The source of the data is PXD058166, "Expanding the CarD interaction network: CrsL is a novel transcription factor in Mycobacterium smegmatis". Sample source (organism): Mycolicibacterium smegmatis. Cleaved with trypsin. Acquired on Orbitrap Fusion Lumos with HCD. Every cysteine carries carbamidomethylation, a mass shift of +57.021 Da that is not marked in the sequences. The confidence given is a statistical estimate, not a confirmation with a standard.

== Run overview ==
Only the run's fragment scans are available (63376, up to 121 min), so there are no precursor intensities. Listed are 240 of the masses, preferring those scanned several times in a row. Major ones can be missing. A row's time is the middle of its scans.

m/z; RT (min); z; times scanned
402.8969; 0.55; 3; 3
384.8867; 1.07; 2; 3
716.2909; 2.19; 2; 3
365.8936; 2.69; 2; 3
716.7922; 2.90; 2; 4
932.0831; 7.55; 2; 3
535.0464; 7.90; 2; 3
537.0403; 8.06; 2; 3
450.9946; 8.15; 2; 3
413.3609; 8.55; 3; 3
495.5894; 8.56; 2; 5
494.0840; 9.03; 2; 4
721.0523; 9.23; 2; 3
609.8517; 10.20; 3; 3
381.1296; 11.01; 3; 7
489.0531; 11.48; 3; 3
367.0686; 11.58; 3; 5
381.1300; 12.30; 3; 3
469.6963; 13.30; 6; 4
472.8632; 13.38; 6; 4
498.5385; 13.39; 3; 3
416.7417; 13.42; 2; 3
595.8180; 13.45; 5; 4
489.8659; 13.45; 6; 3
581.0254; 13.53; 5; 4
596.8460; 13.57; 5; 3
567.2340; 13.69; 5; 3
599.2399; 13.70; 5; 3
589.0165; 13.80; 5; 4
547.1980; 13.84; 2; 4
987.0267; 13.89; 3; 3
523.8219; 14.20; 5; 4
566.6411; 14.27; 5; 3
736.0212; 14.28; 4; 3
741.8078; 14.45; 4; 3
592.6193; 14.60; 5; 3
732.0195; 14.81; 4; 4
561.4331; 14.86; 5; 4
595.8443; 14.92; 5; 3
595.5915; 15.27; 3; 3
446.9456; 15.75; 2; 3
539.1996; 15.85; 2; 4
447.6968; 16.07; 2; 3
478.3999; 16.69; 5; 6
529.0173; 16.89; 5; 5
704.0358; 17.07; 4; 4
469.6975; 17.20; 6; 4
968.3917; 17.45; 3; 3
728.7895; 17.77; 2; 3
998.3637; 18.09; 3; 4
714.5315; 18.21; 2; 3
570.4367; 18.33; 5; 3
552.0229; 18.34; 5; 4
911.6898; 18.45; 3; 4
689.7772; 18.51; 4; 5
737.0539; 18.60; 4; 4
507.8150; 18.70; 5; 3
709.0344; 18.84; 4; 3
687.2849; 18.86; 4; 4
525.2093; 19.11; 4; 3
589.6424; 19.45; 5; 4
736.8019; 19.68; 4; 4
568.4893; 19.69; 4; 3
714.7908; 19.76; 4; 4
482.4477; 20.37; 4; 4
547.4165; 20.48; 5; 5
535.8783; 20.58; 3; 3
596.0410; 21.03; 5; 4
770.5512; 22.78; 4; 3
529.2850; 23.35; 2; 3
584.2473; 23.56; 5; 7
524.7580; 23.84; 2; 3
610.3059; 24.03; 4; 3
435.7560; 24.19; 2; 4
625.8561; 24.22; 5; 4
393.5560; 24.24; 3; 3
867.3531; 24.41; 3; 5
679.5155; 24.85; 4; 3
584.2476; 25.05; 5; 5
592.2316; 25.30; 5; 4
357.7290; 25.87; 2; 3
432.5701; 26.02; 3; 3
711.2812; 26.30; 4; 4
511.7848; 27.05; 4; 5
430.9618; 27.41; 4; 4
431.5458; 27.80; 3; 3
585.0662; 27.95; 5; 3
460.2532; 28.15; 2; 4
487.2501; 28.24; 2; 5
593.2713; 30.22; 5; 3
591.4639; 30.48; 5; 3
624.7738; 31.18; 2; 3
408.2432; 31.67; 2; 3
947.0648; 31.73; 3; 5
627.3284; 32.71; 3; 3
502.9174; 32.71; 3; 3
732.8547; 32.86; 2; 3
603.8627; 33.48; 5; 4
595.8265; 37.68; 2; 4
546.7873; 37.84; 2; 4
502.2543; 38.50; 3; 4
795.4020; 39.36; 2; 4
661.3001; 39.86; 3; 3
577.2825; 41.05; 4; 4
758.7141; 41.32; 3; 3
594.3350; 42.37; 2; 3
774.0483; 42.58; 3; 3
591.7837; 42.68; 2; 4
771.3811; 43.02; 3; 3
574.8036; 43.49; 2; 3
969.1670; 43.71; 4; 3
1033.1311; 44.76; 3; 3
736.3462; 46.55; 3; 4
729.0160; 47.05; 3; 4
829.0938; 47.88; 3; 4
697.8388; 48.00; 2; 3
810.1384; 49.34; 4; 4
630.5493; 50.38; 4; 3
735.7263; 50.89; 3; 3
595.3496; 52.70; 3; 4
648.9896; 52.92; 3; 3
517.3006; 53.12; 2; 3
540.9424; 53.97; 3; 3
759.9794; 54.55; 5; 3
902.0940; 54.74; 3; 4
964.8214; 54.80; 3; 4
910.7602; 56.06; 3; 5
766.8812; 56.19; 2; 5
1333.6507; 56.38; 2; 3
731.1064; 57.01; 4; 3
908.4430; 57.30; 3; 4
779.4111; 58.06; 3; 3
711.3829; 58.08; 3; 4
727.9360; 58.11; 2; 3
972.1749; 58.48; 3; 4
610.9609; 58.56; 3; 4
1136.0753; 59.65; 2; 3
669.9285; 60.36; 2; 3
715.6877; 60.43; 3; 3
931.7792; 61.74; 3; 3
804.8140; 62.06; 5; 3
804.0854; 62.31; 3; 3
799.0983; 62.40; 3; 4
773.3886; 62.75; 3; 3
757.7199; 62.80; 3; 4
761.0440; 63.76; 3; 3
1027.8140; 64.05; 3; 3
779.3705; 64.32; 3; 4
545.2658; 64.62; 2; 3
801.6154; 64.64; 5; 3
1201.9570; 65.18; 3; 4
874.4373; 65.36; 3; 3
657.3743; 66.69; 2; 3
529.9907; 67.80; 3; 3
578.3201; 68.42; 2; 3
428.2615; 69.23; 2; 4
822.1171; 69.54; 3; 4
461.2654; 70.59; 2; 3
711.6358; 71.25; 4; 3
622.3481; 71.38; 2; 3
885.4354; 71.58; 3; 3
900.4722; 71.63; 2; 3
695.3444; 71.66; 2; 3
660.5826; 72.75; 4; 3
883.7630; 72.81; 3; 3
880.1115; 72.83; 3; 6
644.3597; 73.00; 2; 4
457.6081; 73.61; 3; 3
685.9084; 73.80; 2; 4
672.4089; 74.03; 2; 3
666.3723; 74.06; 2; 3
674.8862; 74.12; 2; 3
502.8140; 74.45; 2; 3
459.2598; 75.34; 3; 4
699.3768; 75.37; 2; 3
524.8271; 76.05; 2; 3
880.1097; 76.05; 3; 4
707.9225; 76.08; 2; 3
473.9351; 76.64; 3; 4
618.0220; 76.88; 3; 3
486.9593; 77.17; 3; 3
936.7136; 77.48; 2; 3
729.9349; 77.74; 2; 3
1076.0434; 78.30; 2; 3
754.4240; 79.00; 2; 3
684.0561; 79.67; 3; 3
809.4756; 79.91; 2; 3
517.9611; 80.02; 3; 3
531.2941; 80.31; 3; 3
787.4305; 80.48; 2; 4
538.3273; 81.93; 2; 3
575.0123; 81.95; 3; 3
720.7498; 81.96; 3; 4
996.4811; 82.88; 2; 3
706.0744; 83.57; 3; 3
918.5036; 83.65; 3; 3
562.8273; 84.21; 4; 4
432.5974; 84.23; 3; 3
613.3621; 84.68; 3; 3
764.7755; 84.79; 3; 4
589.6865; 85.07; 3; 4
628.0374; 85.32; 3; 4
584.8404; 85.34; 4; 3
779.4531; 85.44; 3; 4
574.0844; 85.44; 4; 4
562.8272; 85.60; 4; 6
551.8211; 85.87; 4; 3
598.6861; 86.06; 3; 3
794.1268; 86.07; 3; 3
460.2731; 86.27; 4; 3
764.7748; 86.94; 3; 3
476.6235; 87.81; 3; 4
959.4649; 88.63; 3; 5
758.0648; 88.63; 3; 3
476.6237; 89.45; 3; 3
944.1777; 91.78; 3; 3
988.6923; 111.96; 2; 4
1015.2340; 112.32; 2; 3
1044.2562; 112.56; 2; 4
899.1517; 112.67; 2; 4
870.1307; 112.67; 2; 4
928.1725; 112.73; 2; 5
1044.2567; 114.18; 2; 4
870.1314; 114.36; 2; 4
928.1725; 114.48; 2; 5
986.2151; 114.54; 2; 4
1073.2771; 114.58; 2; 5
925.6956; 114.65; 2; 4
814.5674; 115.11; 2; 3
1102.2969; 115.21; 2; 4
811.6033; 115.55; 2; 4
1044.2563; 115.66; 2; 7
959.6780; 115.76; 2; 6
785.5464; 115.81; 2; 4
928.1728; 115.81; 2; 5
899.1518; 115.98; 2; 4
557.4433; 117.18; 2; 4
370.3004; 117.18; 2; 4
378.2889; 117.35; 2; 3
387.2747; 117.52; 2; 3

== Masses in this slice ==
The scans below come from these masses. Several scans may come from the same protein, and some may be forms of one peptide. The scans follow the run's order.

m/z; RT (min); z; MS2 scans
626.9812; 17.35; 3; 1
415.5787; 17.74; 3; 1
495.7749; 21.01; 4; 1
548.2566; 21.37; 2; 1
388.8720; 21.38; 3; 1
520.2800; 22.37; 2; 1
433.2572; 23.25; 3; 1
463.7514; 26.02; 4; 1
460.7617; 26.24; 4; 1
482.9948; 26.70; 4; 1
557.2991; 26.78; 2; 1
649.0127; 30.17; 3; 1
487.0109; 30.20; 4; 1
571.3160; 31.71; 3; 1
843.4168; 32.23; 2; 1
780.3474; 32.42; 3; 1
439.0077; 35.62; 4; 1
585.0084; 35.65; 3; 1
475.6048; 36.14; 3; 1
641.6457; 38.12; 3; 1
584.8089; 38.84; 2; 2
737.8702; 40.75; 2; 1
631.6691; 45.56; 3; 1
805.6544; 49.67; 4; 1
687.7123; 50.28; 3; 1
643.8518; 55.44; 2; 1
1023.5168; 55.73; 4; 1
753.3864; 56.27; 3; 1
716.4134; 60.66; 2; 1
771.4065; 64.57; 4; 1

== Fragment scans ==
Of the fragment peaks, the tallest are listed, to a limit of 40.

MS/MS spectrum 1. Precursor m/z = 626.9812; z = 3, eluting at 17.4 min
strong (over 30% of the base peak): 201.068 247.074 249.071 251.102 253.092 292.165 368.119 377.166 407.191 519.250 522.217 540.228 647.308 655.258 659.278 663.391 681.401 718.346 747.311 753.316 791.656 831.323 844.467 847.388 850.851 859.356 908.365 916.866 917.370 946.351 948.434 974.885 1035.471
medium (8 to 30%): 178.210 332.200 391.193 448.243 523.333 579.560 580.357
Hits: {"RVPVAGTYSTEAQQESR": "high, 99%"}
Source protein: Probable arabinosyltransferase A (MSMEG_6389, A0R614)
Peak labels:
- 332.200: b7-H2O 2+
- 391.193: y3
- 519.250: y4
- 523.333: b5
- 580.357: b6
- 647.308: y5
- 663.391: b7-H2O
- 681.401: b7
- 718.346: y6
- 844.467: b8
- 847.388: y7
- 948.434: y8
- 1035.471: y9

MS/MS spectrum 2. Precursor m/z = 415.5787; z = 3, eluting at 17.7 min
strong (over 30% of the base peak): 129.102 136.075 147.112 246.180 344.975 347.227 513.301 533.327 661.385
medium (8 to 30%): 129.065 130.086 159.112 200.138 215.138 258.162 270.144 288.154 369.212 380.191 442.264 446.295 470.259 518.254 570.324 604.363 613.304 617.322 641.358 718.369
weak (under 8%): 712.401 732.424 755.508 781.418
Hits: {"AKLEAAGASVTVK": "high, 99%"}
Source protein: Large ribosomal subunit protein bL12 (rplL, I7G5C1)
Peak labels:
- 129.065: AG internal
- 129.102: y1-H2O
- 130.086: y1-NH3
- 147.112: y1
- 200.138: b2
- 215.138: y4-NH3 2+
- 246.180: y2
- 258.162: y5-H2O 2+
- 270.144: SVT-H2O internal
- 288.154: SVT internal
- 347.227: y3
- 442.264: b4
- 446.295: y4
- 513.301: b5
- 533.327: y5
- 604.363: y6
- 641.358: b7
- 661.385: y7
- 712.401: b8
- 732.424: y8
- 781.418: b9-H2O

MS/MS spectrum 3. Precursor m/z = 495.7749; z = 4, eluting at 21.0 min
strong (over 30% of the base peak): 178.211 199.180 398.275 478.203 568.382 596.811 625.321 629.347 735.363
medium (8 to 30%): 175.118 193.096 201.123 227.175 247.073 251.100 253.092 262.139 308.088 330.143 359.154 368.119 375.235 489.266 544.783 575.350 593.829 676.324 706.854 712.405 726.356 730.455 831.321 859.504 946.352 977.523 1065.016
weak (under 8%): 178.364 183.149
Hits: {"KVAVIGYGSQGHAHSLSLR": "high, 99%"}
Source protein: Ketol-acid reductoisomerase (NADP(+)) (ilvC, A0QUX8)
Peak labels:
- 175.118: y1
- 201.123: SL internal
- 375.235: y3
- 398.275: b4
- 489.266: y9 2+
- 544.783: y10-NH3 2+
- 568.382: b6
- 575.350: y5
- 596.811: y11 2+
- 625.321: y12 2+
- 706.854: y13 2+
- 712.405: y6
- 726.356: y14-H2O 2+
- 735.363: y14 2+
- 977.523: y9

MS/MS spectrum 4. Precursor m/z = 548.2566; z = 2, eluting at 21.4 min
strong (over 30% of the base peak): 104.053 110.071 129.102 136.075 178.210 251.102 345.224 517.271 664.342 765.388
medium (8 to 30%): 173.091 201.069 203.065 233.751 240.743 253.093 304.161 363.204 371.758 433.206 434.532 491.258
Hits: {"SDQTFGDAVR": "high, 99%"}
Source protein: Xylose transport system permease protein XylH (MSMEG_6018, A0R504)
Peak labels:
- 203.065: b2
- 345.224: y3
- 517.271: y5
- 664.342: y6
- 765.388: y7

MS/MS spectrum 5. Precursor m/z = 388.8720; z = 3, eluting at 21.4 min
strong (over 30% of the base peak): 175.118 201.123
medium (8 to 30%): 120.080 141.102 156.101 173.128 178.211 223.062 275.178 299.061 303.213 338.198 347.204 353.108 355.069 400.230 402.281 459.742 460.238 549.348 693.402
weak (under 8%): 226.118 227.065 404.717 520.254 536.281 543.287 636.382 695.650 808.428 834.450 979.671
Hits: {"DIQDGSFVKR": "high, 99%"}
Source protein: Ketol-acid reductoisomerase (NADP(+)) (ilvC, A0QUX8)
Peak labels:
- 120.080: imm. F
- 175.118: y1
- 201.123: a2
- 275.178: y4 2+
- 303.213: y2
- 338.198: y6-H2O 2+
- 347.204: y6 2+
- 402.281: y3
- 404.717: y7 2+
- 459.742: y8-H2O 2+
- 460.238: y8-NH3 2+
- 549.348: y4
- 636.382: y5
- 693.402: y6
- 808.428: y7

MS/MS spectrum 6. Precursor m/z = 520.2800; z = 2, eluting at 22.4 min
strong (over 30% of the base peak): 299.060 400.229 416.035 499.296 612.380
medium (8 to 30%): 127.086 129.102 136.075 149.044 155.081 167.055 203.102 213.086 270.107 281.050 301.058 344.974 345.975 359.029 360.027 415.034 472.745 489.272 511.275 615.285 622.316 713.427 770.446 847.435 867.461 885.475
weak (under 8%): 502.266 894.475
Hits: {"GPDGTLVPAGR": "high, 99%"}
Source protein: Probable arabinosyltransferase A (MSMEG_6389, A0R614)
Peak labels:
- 127.086: a2
- 155.081: b2
- 213.086: PD internal
- 270.107: b3
- 400.229: y4
- 499.296: y5
- 511.275: p-H2O 2+
- 612.380: y6
- 622.316: b7-H2O
- 713.427: y7
- 770.446: y8
- 847.435: b10-H2O
- 867.461: y9-H2O
- 885.475: y9

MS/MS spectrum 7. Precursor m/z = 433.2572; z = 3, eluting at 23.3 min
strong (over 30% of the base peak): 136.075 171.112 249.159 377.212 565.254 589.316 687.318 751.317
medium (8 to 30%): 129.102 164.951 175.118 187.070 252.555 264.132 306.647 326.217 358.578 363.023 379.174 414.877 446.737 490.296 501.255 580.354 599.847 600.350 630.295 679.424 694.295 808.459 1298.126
Hits: {"VLRPGGVELTTR": "high, 99%"}
Source protein: SAM-dependent methyltransferase (MSMEI_5167, I7GDW4)
Peak labels:
- 175.118: y1
- 377.212: y3
- 490.296: y4
- 580.354: b6
- 599.847: y11 2+
- 600.350: y11 2+ iso1
- 679.424: b7
- 808.459: b8

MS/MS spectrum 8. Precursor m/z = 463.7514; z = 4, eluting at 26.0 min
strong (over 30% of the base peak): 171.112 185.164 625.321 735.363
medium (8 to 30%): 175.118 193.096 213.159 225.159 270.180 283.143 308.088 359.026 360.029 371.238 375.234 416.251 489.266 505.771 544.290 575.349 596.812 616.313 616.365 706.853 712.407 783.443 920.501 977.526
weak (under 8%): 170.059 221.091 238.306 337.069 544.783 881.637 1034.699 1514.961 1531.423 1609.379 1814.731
Compared with scan 3, this peptide measures about 128.09 Da lighter. Recurring here: that scan's y5, y6, y9, y9 2+, y11 2+, y12 2+, y13 2+ and y14 2+. Shifted by that mass: that scan's b4 to 270.180 (b3 here).
Hits: {"VAVIGYGSQGHAHSLSLR": "high, 99%"}
Source protein: Ketol-acid reductoisomerase (NADP(+)) (ilvC, A0QUX8)
Peak labels:
- 171.112: b2
- 175.118: y1
- 185.164: VI-CO internal
- 193.096: GY-CO internal
- 213.159: VI internal
- 221.091: GY internal
- 270.180: b3
- 375.234: y3
- 489.266: y9 2+
- 544.290: y10-H2O 2+
- 544.783: y10-NH3 2+
- 575.349: y5
- 596.812: y11 2+
- 616.313: y12-H2O 2+
- 625.321: y12 2+
- 706.853: y13 2+
- 712.407: y6
- 735.363: y14 2+
- 783.443: y7
- 920.501: y8
- 977.526: y9

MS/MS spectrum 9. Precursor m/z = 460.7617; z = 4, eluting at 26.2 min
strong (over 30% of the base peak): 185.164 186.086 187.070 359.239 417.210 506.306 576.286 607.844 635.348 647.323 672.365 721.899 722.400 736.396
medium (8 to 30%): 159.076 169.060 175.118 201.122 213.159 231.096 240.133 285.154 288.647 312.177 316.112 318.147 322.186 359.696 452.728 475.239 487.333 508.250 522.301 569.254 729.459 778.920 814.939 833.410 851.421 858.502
Hits: {"LVANVEGGNKELEALRK": "high, 99%"}
Source protein: Ketol-acid reductoisomerase (NADP(+)) (ilvC, A0QUX8)
Peak labels:
- 185.164: a2
- 213.159: b2
- 285.154: VAN internal
- 487.333: y4
- 607.844: y11 2+
- 672.365: y12 2+
- 721.899: y13 2+
- 722.400: y13 2+ iso1
- 729.459: y6
- 778.920: y14 2+
- 858.502: y7
Likely also present: ADTEFLAR, 2+, precursor 461.73. Ions: y1 175.118, b2 187.070, y3 359.239, y4 506.306, y5 635.348, y6 736.396, y7 851.421

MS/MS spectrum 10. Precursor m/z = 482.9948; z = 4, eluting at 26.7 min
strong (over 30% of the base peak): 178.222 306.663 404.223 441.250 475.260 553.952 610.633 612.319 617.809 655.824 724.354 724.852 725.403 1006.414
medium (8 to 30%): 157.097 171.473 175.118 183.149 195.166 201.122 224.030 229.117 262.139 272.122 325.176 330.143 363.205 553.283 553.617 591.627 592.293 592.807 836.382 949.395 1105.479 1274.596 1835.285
Hits: {"VGDPIHGADADGVLHAGTAR": "high, 99%"}
Source protein: Phosphoribosylamine--glycine ligase (purD, I7GFT2)
Peak labels:
- 157.097: b2
- 175.118: y1
- 272.122: b3
- 306.663: y6 2+
- 363.205: y7 2+
- 404.223: y4
- 441.250: y9 2+
- 475.260: y5
- 553.283: y17 3+
- 553.617: y17 3+ iso1
- 553.952: y17 3+ iso2
- 591.627: y18 3+
- 610.633: y19 3+
- 612.319: y6
- 655.824: y14 2+
- 724.354: y15 2+
- 724.852: y15 2+ iso1
- 725.403: y7
- 1105.479: b12

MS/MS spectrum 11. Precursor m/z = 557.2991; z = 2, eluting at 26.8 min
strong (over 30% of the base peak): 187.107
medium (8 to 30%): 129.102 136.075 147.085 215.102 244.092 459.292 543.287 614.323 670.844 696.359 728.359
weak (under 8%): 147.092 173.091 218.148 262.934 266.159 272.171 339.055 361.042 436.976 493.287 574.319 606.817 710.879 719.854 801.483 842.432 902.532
Hits: {"TAVDIAAAEPR": "fairly high, 90%"}
Source protein: SAM-dependent methyltransferase (MSMEI_5167, I7GDW4)
Peak labels:
- 173.091: b2
- 272.171: y2
- 543.287: y5
- 614.323: y6
Likely also present: DVDGAYM(+15.99)TKVDLQAK, 3+, precursor 557.28. Ions: b2 215.102, y2 218.148, y4 459.292, y5 574.319, y7 801.483, y8 902.532

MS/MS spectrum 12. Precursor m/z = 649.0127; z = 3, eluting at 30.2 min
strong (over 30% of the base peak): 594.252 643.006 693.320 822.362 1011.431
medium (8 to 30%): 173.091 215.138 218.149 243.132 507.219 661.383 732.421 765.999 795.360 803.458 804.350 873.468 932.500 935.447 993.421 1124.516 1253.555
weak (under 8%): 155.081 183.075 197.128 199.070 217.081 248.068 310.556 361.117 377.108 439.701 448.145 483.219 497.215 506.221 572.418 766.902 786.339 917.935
Hits: {"EAADDAKAKLEAAGASVTVK": "low, 60%"}
Source protein: Large ribosomal subunit protein bL12 (rplL, I7G5C1), if the peptide is right
Peak labels:
- 173.091: a2
- 183.075: b2-H2O
- 215.138: y4-NH3 2+
- 643.006: p-H2O 3+
- 661.383: y7
- 732.421: y8
- 803.458: y9
- 932.500: y10

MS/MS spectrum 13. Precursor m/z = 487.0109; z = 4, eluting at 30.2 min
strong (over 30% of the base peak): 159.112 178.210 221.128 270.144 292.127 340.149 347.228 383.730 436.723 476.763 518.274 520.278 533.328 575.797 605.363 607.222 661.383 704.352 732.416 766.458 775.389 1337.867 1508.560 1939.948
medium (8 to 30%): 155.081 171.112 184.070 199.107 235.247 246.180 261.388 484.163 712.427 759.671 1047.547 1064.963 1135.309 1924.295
Against scan 2, this peptide measures about 700.30 Da heavier. The peaks in common include scan 2's y2, y3, y5, y7 and y8.
Hits: {"EAADDAKAKLEAAGASVTVK": "fairly high, 90%"}
Source protein: Large ribosomal subunit protein bL12 (rplL, I7G5C1)
Peak labels:
- 246.180: y2
- 347.228: y3
- 484.163: b5-H2O
- 533.328: y5
- 661.383: y7
- 732.416: y8

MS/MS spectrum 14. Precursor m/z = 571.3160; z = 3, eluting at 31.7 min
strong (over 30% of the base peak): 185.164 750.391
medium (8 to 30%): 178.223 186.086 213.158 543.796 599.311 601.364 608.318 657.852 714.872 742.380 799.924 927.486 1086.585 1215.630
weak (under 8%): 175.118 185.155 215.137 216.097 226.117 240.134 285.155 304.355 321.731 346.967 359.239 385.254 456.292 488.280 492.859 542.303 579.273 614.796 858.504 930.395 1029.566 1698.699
Compared with scan 9, this peptide measures about 128.09 Da lighter. The peaks in common include scan 9's b2. Moved by the same mass, divided by the ion's charge: that scan's y4 to 359.239 (y3 here), y6 to 601.364 (y5 here), y11 2+ to 543.796 (y10 2+ here), y12 2+ to 608.318 (y11 2+ here), y13 2+ to 657.852 (y12 2+ here).
Hits: {"LVANVEGGNKELEALR": "high, 99%"}
Source protein: Ketol-acid reductoisomerase (NADP(+)) (ilvC, A0QUX8)
Peak labels:
- 175.118: y1
- 185.164: a2
- 186.086: AN internal
- 213.158: b2
- 285.155: VAN internal
- 359.239: y3
- 488.280: y4
- 543.796: y10 2+
- 599.311: y11-H2O 2+
- 601.364: y5
- 608.318: y11 2+
- 657.852: y12 2+
- 714.872: y13 2+
- 750.391: y14 2+
- 799.924: y15 2+
- 858.504: y7
- 1029.566: y9
- 1086.585: y10
- 1215.630: y11

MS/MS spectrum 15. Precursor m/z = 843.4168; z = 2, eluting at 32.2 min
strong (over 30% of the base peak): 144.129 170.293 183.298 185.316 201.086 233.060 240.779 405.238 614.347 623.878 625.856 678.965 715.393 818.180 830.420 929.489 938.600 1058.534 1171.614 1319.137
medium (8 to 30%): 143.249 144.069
Hits: {"AEEQGLEVDTPAEVAK": "fairly high, 90%"}
Source protein: Ketol-acid reductoisomerase (NADP(+)) (ilvC, A0QUX8)
Peak labels:
- 201.086: b2
- 614.347: y6
- 715.393: y7
- 830.420: y8
- 929.489: y9
- 1058.534: y10
- 1171.614: y11

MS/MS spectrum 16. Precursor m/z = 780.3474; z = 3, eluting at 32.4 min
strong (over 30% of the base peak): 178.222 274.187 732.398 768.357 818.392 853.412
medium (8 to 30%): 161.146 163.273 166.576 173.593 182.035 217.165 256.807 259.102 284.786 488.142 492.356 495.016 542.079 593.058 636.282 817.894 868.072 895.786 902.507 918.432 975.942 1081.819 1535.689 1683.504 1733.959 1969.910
Hits: {"SGNMDEAVSGNMDEAVSAGKDVR": "fairly high, 90%"}
Source protein: Probable arabinosyltransferase A (MSMEG_6389, A0R614)
Peak labels:
- 259.102: b3
- 274.187: y2
- 488.142: b5-NH3
- 732.398: y7
- 768.357: y15 2+
- 817.894: y16 2+
- 818.392: y16 2+ iso1
- 853.412: y17 2+
- 902.507: y9
- 1535.689: y15

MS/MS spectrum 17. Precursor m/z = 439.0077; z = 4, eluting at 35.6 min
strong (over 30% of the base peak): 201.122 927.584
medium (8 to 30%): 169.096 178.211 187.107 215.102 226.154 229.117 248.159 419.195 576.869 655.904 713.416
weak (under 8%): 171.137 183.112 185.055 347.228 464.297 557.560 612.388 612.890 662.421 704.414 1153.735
Hits: {"DLVDSAPKPLLEKVTK": "high, 99%"}
Source protein: Large ribosomal subunit protein bL12 (rplL, I7G5C1)
Peak labels:
- 169.096: AP internal
- 187.107: VD-CO internal
- 201.122: a2
- 215.102: VD internal
- 226.154: PK internal
- 229.117: b2
- 248.159: y2
- 347.228: y3
- 464.297: y8 2+
- 576.869: y10 2+
- 612.388: y11 2+
- 612.890: y11 2+ iso1
- 655.904: y12 2+
- 704.414: y13-H2O 2+
- 713.416: y13 2+
- 927.584: y8

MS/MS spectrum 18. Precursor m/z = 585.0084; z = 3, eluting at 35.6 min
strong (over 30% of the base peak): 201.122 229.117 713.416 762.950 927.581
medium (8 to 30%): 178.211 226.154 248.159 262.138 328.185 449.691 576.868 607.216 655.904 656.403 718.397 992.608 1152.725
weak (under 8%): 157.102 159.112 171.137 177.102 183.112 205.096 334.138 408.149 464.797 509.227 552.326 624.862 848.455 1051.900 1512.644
The same neutral mass as scan 17, in a different charge state and at about the same time. Recurring here: that scan's b2, y2, y8, y10 2+, y12 2+ and y13 2+.
Hits: {"DLVDSAPKPLLEKVTK": "fairly high, 90%"}
Source protein: Large ribosomal subunit protein bL12 (rplL, I7G5C1)
Peak labels:
- 201.122: a2
- 226.154: PK internal
- 229.117: b2
- 248.159: y2
- 328.185: b3
- 576.868: y10 2+
- 655.904: y12 2+
- 656.403: y12 2+ iso1
- 713.416: y13 2+
- 762.950: y14 2+
- 927.581: y8
- 1152.725: y10

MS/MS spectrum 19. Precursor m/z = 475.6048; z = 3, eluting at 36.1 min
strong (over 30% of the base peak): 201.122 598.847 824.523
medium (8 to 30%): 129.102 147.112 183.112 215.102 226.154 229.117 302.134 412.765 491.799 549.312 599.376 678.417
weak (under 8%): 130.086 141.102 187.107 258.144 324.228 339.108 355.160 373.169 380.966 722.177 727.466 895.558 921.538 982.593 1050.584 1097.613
Relative to scan 17, this peptide measures about 328.21 Da lighter. The peaks in common include scan 17's b2. Moved by the same mass, divided by the ion's charge: scan 17's y8 to 599.376 (y5 here), y10 2+ to 412.765 (y7 2+ here), y12 2+ to 491.799 (y9 2+ here), y13 2+ to 549.312 (y10 2+ here).
Hits: {"DLVDSAPKPLLEK": "high, 99%"}
Source protein: Large ribosomal subunit protein bL12 (rplL, I7G5C1)
Peak labels:
- 129.102: y1-H2O
- 130.086: y1-NH3
- 147.112: y1
- 187.107: VD-CO internal
- 201.122: a2
- 215.102: VD internal
- 226.154: PK internal
- 229.117: b2
- 258.144: y2-H2O
- 302.134: VDS internal
- 324.228: PLL internal
- 373.169: VDSA internal
- 412.765: y7 2+
- 491.799: y9 2+
- 549.312: y10 2+
- 598.847: y11 2+
- 599.376: y5
- 678.417: PKPLLE internal
- 727.466: y6
- 824.523: y7
- 895.558: y8
- 982.593: y9
- 1097.613: y10

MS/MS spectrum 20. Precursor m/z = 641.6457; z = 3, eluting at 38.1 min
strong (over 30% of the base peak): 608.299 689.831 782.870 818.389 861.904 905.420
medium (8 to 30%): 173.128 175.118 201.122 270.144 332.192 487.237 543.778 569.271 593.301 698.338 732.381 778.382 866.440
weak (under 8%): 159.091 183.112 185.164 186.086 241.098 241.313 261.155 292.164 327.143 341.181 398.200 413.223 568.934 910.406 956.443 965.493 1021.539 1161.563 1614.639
Hits: {"LSSAWYELPARDETER": "high, 99%"}
Source protein: Probable arabinosyltransferase A (MSMEG_6389, A0R614)
Peak labels:
- 159.091: imm. W
- 173.128: a2
- 175.118: y1
- 183.112: b2-H2O
- 201.122: b2
- 270.144: b3-H2O
- 341.181: b4-H2O
- 487.237: y8 2+
- 543.778: y9 2+
- 608.299: y10 2+
- 689.831: y11 2+
- 782.870: y12 2+
- 818.389: y13 2+
- 861.904: y14 2+
- 905.420: y15 2+
- 956.443: y8-NH3

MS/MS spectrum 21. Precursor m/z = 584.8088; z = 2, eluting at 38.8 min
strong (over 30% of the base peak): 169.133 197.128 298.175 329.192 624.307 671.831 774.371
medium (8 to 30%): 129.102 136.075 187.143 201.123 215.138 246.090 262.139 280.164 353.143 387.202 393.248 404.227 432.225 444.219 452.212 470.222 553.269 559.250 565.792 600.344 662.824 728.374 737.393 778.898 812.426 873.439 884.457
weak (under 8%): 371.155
Hits: {"LGNFLASYRQ": "fairly high, 90%"}
Source protein: Alanine aminotransferase (aspC, I7G268)
Peak labels:
- 136.075: imm. Y
- 404.227: a4
- 432.225: b4
- 553.269: y4
- 624.307: y5
- 737.393: y6
- 884.457: y7

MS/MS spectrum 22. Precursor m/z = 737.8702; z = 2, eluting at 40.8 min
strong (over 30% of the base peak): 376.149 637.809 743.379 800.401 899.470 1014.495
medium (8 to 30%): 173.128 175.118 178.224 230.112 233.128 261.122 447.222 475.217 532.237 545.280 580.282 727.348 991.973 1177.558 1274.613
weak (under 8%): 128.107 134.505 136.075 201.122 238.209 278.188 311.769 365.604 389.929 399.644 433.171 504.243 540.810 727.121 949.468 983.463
Hits: {"VTPYDVGPTPSWR": "high, 99%"}
Source protein: Probable arabinosyltransferase A (MSMEG_6389, A0R614)
Peak labels:
- 136.075: imm. Y
- 173.128: a2
- 175.118: y1
- 201.122: b2
- 233.128: PY-CO internal
- 261.122: PY internal
- 376.149: PYD internal
- 475.217: PYDV internal
- 532.237: PYDVG internal
- 545.280: y4
- 580.282: y10-H2O 2+
- 637.809: y11 2+
- 743.379: y6
- 800.401: y7
- 899.470: y8
- 1014.495: y9
- 1177.558: y10
- 1274.613: y11

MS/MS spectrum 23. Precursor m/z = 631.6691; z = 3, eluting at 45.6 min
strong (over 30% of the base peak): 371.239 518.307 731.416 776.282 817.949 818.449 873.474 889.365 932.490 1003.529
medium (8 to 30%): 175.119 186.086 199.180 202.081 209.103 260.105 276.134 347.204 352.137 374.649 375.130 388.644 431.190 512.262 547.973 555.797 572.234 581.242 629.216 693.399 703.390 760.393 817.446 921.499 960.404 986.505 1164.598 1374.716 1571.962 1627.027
Compared with scan 5, this peptide measures about 728.39 Da heavier. The peaks in common include scan 5's y1, y6 and y6 2+.
Hits: {"MQDILKDIQDGSFVKR": "fairly high, 90%"}
Source protein: Ketol-acid reductoisomerase (NADP(+)) (ilvC, A0QUX8)
Peak labels:
- 175.119: y1
- 260.105: b2
- 347.204: y6 2+
- 375.130: b3
- 693.399: y6
- 703.390: y12 2+
- 817.446: y14 2+
- 817.949: y14 2+ iso1
- 1164.598: y10
Likely also present: AHEMCFIANSVNFPVR, 3+, precursor 631.30. Ions: b2 209.103, y3 371.239, y4 518.307, b5 629.216, y6 731.416, b6 776.282, y7 818.449, b7 889.365, y8 932.490, b8 960.404, y9 1003.529

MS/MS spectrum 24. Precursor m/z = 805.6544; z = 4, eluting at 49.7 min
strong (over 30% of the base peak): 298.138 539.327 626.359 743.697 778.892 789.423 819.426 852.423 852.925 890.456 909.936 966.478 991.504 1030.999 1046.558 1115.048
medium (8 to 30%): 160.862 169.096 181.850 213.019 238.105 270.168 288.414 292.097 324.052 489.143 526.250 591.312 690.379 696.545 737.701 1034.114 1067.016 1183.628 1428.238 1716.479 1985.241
Hits: {"KFDTVVEATPAELDFGSQTHSGLYSPGPLR": "high, 99%"}
Source protein: Probable arabinosyltransferase A (MSMEG_6389, A0R614)
Peak labels:
- 169.096: PA internal
- 270.168: y5 2+
- 298.138: PAE internal
- 526.250: PAELD internal
- 539.327: y5
- 591.312: b5
- 626.359: y6
- 690.379: b6
- 743.697: y21 3+
- 778.892: y15 2+
- 789.423: y7
- 819.426: b7
- 852.423: y16 2+
- 852.925: y16 2+ iso1
- 890.456: b8
- 909.936: y17 2+
- 966.478: y18 2+
- 991.504: b9
- 1030.999: y19 2+
- 1046.558: y10
- 1115.048: y21 2+
- 1183.628: y11

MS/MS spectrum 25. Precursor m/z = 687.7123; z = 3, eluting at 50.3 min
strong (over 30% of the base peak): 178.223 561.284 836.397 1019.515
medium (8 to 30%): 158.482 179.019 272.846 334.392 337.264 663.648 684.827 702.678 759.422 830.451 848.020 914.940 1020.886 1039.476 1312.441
Hits: {"YRDELTAVAIVAVVPTESK": "low, 60%"}
Source protein: SAM-dependent methyltransferase (MSMEI_5167, I7GDW4), if the peptide is right
Peak labels:
- 561.284: y5
- 759.422: y7
- 830.451: y8
- 1019.515: b9

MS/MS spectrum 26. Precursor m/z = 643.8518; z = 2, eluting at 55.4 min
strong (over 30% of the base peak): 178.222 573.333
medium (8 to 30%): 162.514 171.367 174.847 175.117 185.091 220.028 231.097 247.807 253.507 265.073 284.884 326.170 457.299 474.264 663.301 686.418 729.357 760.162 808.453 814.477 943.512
Hits: {"ETLEQIVDLAR": "high, 99%"}
Source protein: Alanine aminotransferase (aspC, I7G268)
Peak labels:
- 175.117: y1
- 231.097: b2
- 326.170: b3-H2O
- 474.264: y4
- 573.333: y5
- 686.418: y6
- 814.477: y7
- 943.512: y8

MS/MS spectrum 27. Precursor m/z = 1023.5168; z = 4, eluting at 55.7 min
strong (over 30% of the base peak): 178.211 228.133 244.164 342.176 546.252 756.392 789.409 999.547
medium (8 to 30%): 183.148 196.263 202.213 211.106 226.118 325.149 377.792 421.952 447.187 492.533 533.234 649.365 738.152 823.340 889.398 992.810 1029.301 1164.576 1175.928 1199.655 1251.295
Hits: {"LNNPQPGTDYDWNRPIKLDEPGINGSTVPLPYGLDPK": "low, 60%"}
Source protein: Probable arabinosyltransferase A (MSMEG_6389, A0R614), if the peptide is right
Peak labels:
- 211.106: b2-NH3
- 226.118: PQ internal
- 228.133: b2
- 244.164: y2
- 325.149: b3-NH3
- 342.176: b3
- 546.252: PYGLD internal
- 789.409: y7
- 999.547: y9
- 1199.655: y11

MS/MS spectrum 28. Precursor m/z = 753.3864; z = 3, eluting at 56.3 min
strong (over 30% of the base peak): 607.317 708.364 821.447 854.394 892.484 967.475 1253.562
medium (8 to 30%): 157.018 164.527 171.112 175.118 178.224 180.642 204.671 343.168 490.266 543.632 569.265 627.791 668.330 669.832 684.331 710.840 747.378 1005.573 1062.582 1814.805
Hits: {"DRAPEVGELGGDGLALTGFVER": "high, 99%"}
Source protein: Molecular chaperone (MSMEG_0692, A0QQB2)
Peak labels:
- 171.112: LG internal
- 175.118: y1
- 343.168: b3
- 569.265: b5
- 607.317: y5
- 668.330: b6
- 708.364: y6
- 710.840: b15-NH3 2+
- 747.378: p-H2O 3+
- 821.447: y7
- 854.394: b8
- 892.484: y8
- 967.475: b9
- 1005.573: y9
- 1062.582: y10
- 1253.562: b13

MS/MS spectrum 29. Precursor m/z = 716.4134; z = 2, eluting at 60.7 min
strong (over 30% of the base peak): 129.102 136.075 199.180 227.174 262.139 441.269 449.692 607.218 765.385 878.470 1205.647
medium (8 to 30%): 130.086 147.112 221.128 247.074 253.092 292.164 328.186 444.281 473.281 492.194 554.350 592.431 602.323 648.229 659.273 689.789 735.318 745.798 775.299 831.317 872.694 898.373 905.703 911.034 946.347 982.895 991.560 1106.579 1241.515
Hits: {"LIVDLIYEGGIAR": "high, 99%"}
Source protein: Ketol-acid reductoisomerase (NADP(+)) (ilvC, A0QUX8)
Peak labels:
- 136.075: imm. Y
- 199.180: a2
- 227.174: b2
- 328.186: IVD internal
- 441.269: b4
- 473.281: y5
- 554.350: b5
- 602.323: y6
- 765.385: y7
- 878.470: y8
- 991.560: y9
- 1106.579: y10
- 1205.647: y11

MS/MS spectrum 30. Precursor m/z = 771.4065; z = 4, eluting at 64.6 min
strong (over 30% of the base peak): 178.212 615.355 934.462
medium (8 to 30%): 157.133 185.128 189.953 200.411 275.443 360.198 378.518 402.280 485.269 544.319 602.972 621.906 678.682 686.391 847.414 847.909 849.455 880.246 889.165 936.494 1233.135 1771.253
Hits: {"GVPCLIAIDQDPKGEGQALALSYAAAIGGAR": "low, 60%"}
Source protein: Ketol-acid reductoisomerase (NADP(+)) (ilvC, A0QUX8), if the peptide is right
Peak labels:
- 360.198: y4
- 544.319: y6
- 615.355: y7
- 686.391: y8
- 849.455: y9
- 936.494: y10

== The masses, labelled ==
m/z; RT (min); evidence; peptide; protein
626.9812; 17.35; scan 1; RVPVAGTYSTEAQQESR; Probable arabinosyltransferase A (A0R614)
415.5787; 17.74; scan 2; AKLEAAGASVTVK; rplL
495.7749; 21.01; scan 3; KVAVIGYGSQGHAHSLSLR; ilvC
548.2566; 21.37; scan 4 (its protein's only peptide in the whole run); SDQTFGDAVR; Xylose transport system permease protein XylH (A0R504) (rests on one peptide)
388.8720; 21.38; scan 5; DIQDGSFVKR; ilvC
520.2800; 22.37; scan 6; GPDGTLVPAGR; Probable arabinosyltransferase A (A0R614)
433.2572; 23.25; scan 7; VLRPGGVELTTR; SAM-dependent methyltransferase (I7GDW4)
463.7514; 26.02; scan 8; VAVIGYGSQGHAHSLSLR; ilvC
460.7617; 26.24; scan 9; LVANVEGGNKELEALRK; ilvC
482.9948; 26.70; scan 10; VGDPIHGADADGVLHAGTAR; purD
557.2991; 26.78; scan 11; TAVDIAAAEPR; SAM-dependent methyltransferase (I7GDW4)
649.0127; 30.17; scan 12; EAADDAKAKLEAAGASVTVK (uncertain); rplL, if the peptide is right
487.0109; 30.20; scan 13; EAADDAKAKLEAAGASVTVK; rplL
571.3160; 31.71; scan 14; LVANVEGGNKELEALR; ilvC
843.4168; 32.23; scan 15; AEEQGLEVDTPAEVAK; ilvC
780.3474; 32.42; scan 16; SGNMDEAVSGNMDEAVSAGKDVR; Probable arabinosyltransferase A (A0R614)
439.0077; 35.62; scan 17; DLVDSAPKPLLEKVTK; rplL
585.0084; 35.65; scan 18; DLVDSAPKPLLEKVTK; rplL
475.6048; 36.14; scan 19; DLVDSAPKPLLEK; rplL
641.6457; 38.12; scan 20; LSSAWYELPARDETER; Probable arabinosyltransferase A (A0R614)
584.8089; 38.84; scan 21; LGNFLASYRQ; aspC
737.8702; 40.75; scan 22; VTPYDVGPTPSWR; Probable arabinosyltransferase A (A0R614)
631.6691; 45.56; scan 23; MQDILKDIQDGSFVKR; ilvC
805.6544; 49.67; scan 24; KFDTVVEATPAELDFGSQTHSGLYSPGPLR; Probable arabinosyltransferase A (A0R614)
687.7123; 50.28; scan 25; YRDELTAVAIVAVVPTESK (uncertain); SAM-dependent methyltransferase (I7GDW4), if the peptide is right
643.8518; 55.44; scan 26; ETLEQIVDLAR; aspC
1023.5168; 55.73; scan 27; LNNPQPGTDYDWNRPIKLDEPGINGSTVPLPYGLDPK (uncertain); Probable arabinosyltransferase A (A0R614), if the peptide is right
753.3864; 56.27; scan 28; DRAPEVGELGGDGLALTGFVER; Molecular chaperone (A0QQB2)
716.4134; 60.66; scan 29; LIVDLIYEGGIAR; ilvC
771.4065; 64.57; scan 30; GVPCLIAIDQDPKGEGQALALSYAAAIGGAR (uncertain); ilvC, if the peptide is right

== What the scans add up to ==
- Scans 1, 6, 16, 20, 22 and 24: 6 peptides of Probable arabinosyltransferase A (MSMEG_6389, A0R614). These scans cover residues 2-24, 822-854, 891-914 and 1050-1079 of its 1082 residues. Scan 27 may belong here too.
- Scans 2, 13, 17, 18 and 19: 4 peptides of Large ribosomal subunit protein bL12 (rplL, I7G5C1). These scans cover residues 95-130 of its 130 residues. Scan 12 may belong here too.
- Scans 3, 5, 8, 9, 14, 15, 23 and 29: 8 peptides of Ketol-acid reductoisomerase (NADP(+)) (ilvC, A0QUX8). These scans cover residues 20-38, 58-73, 235-247 and 276-308 of its 337 residues. Scan 30 may belong here too.
- Scans 7 and 11: 2 peptides of SAM-dependent methyltransferase (MSMEI_5167, I7GDW4). These scans cover residues 30-41 and 63-73 of its 269 residues. Scan 25 may belong here too.
- Scans 21 and 26: 2 peptides of Alanine aminotransferase (aspC, I7G268). These scans cover residues 214-224 and 421-430 of its 430 residues.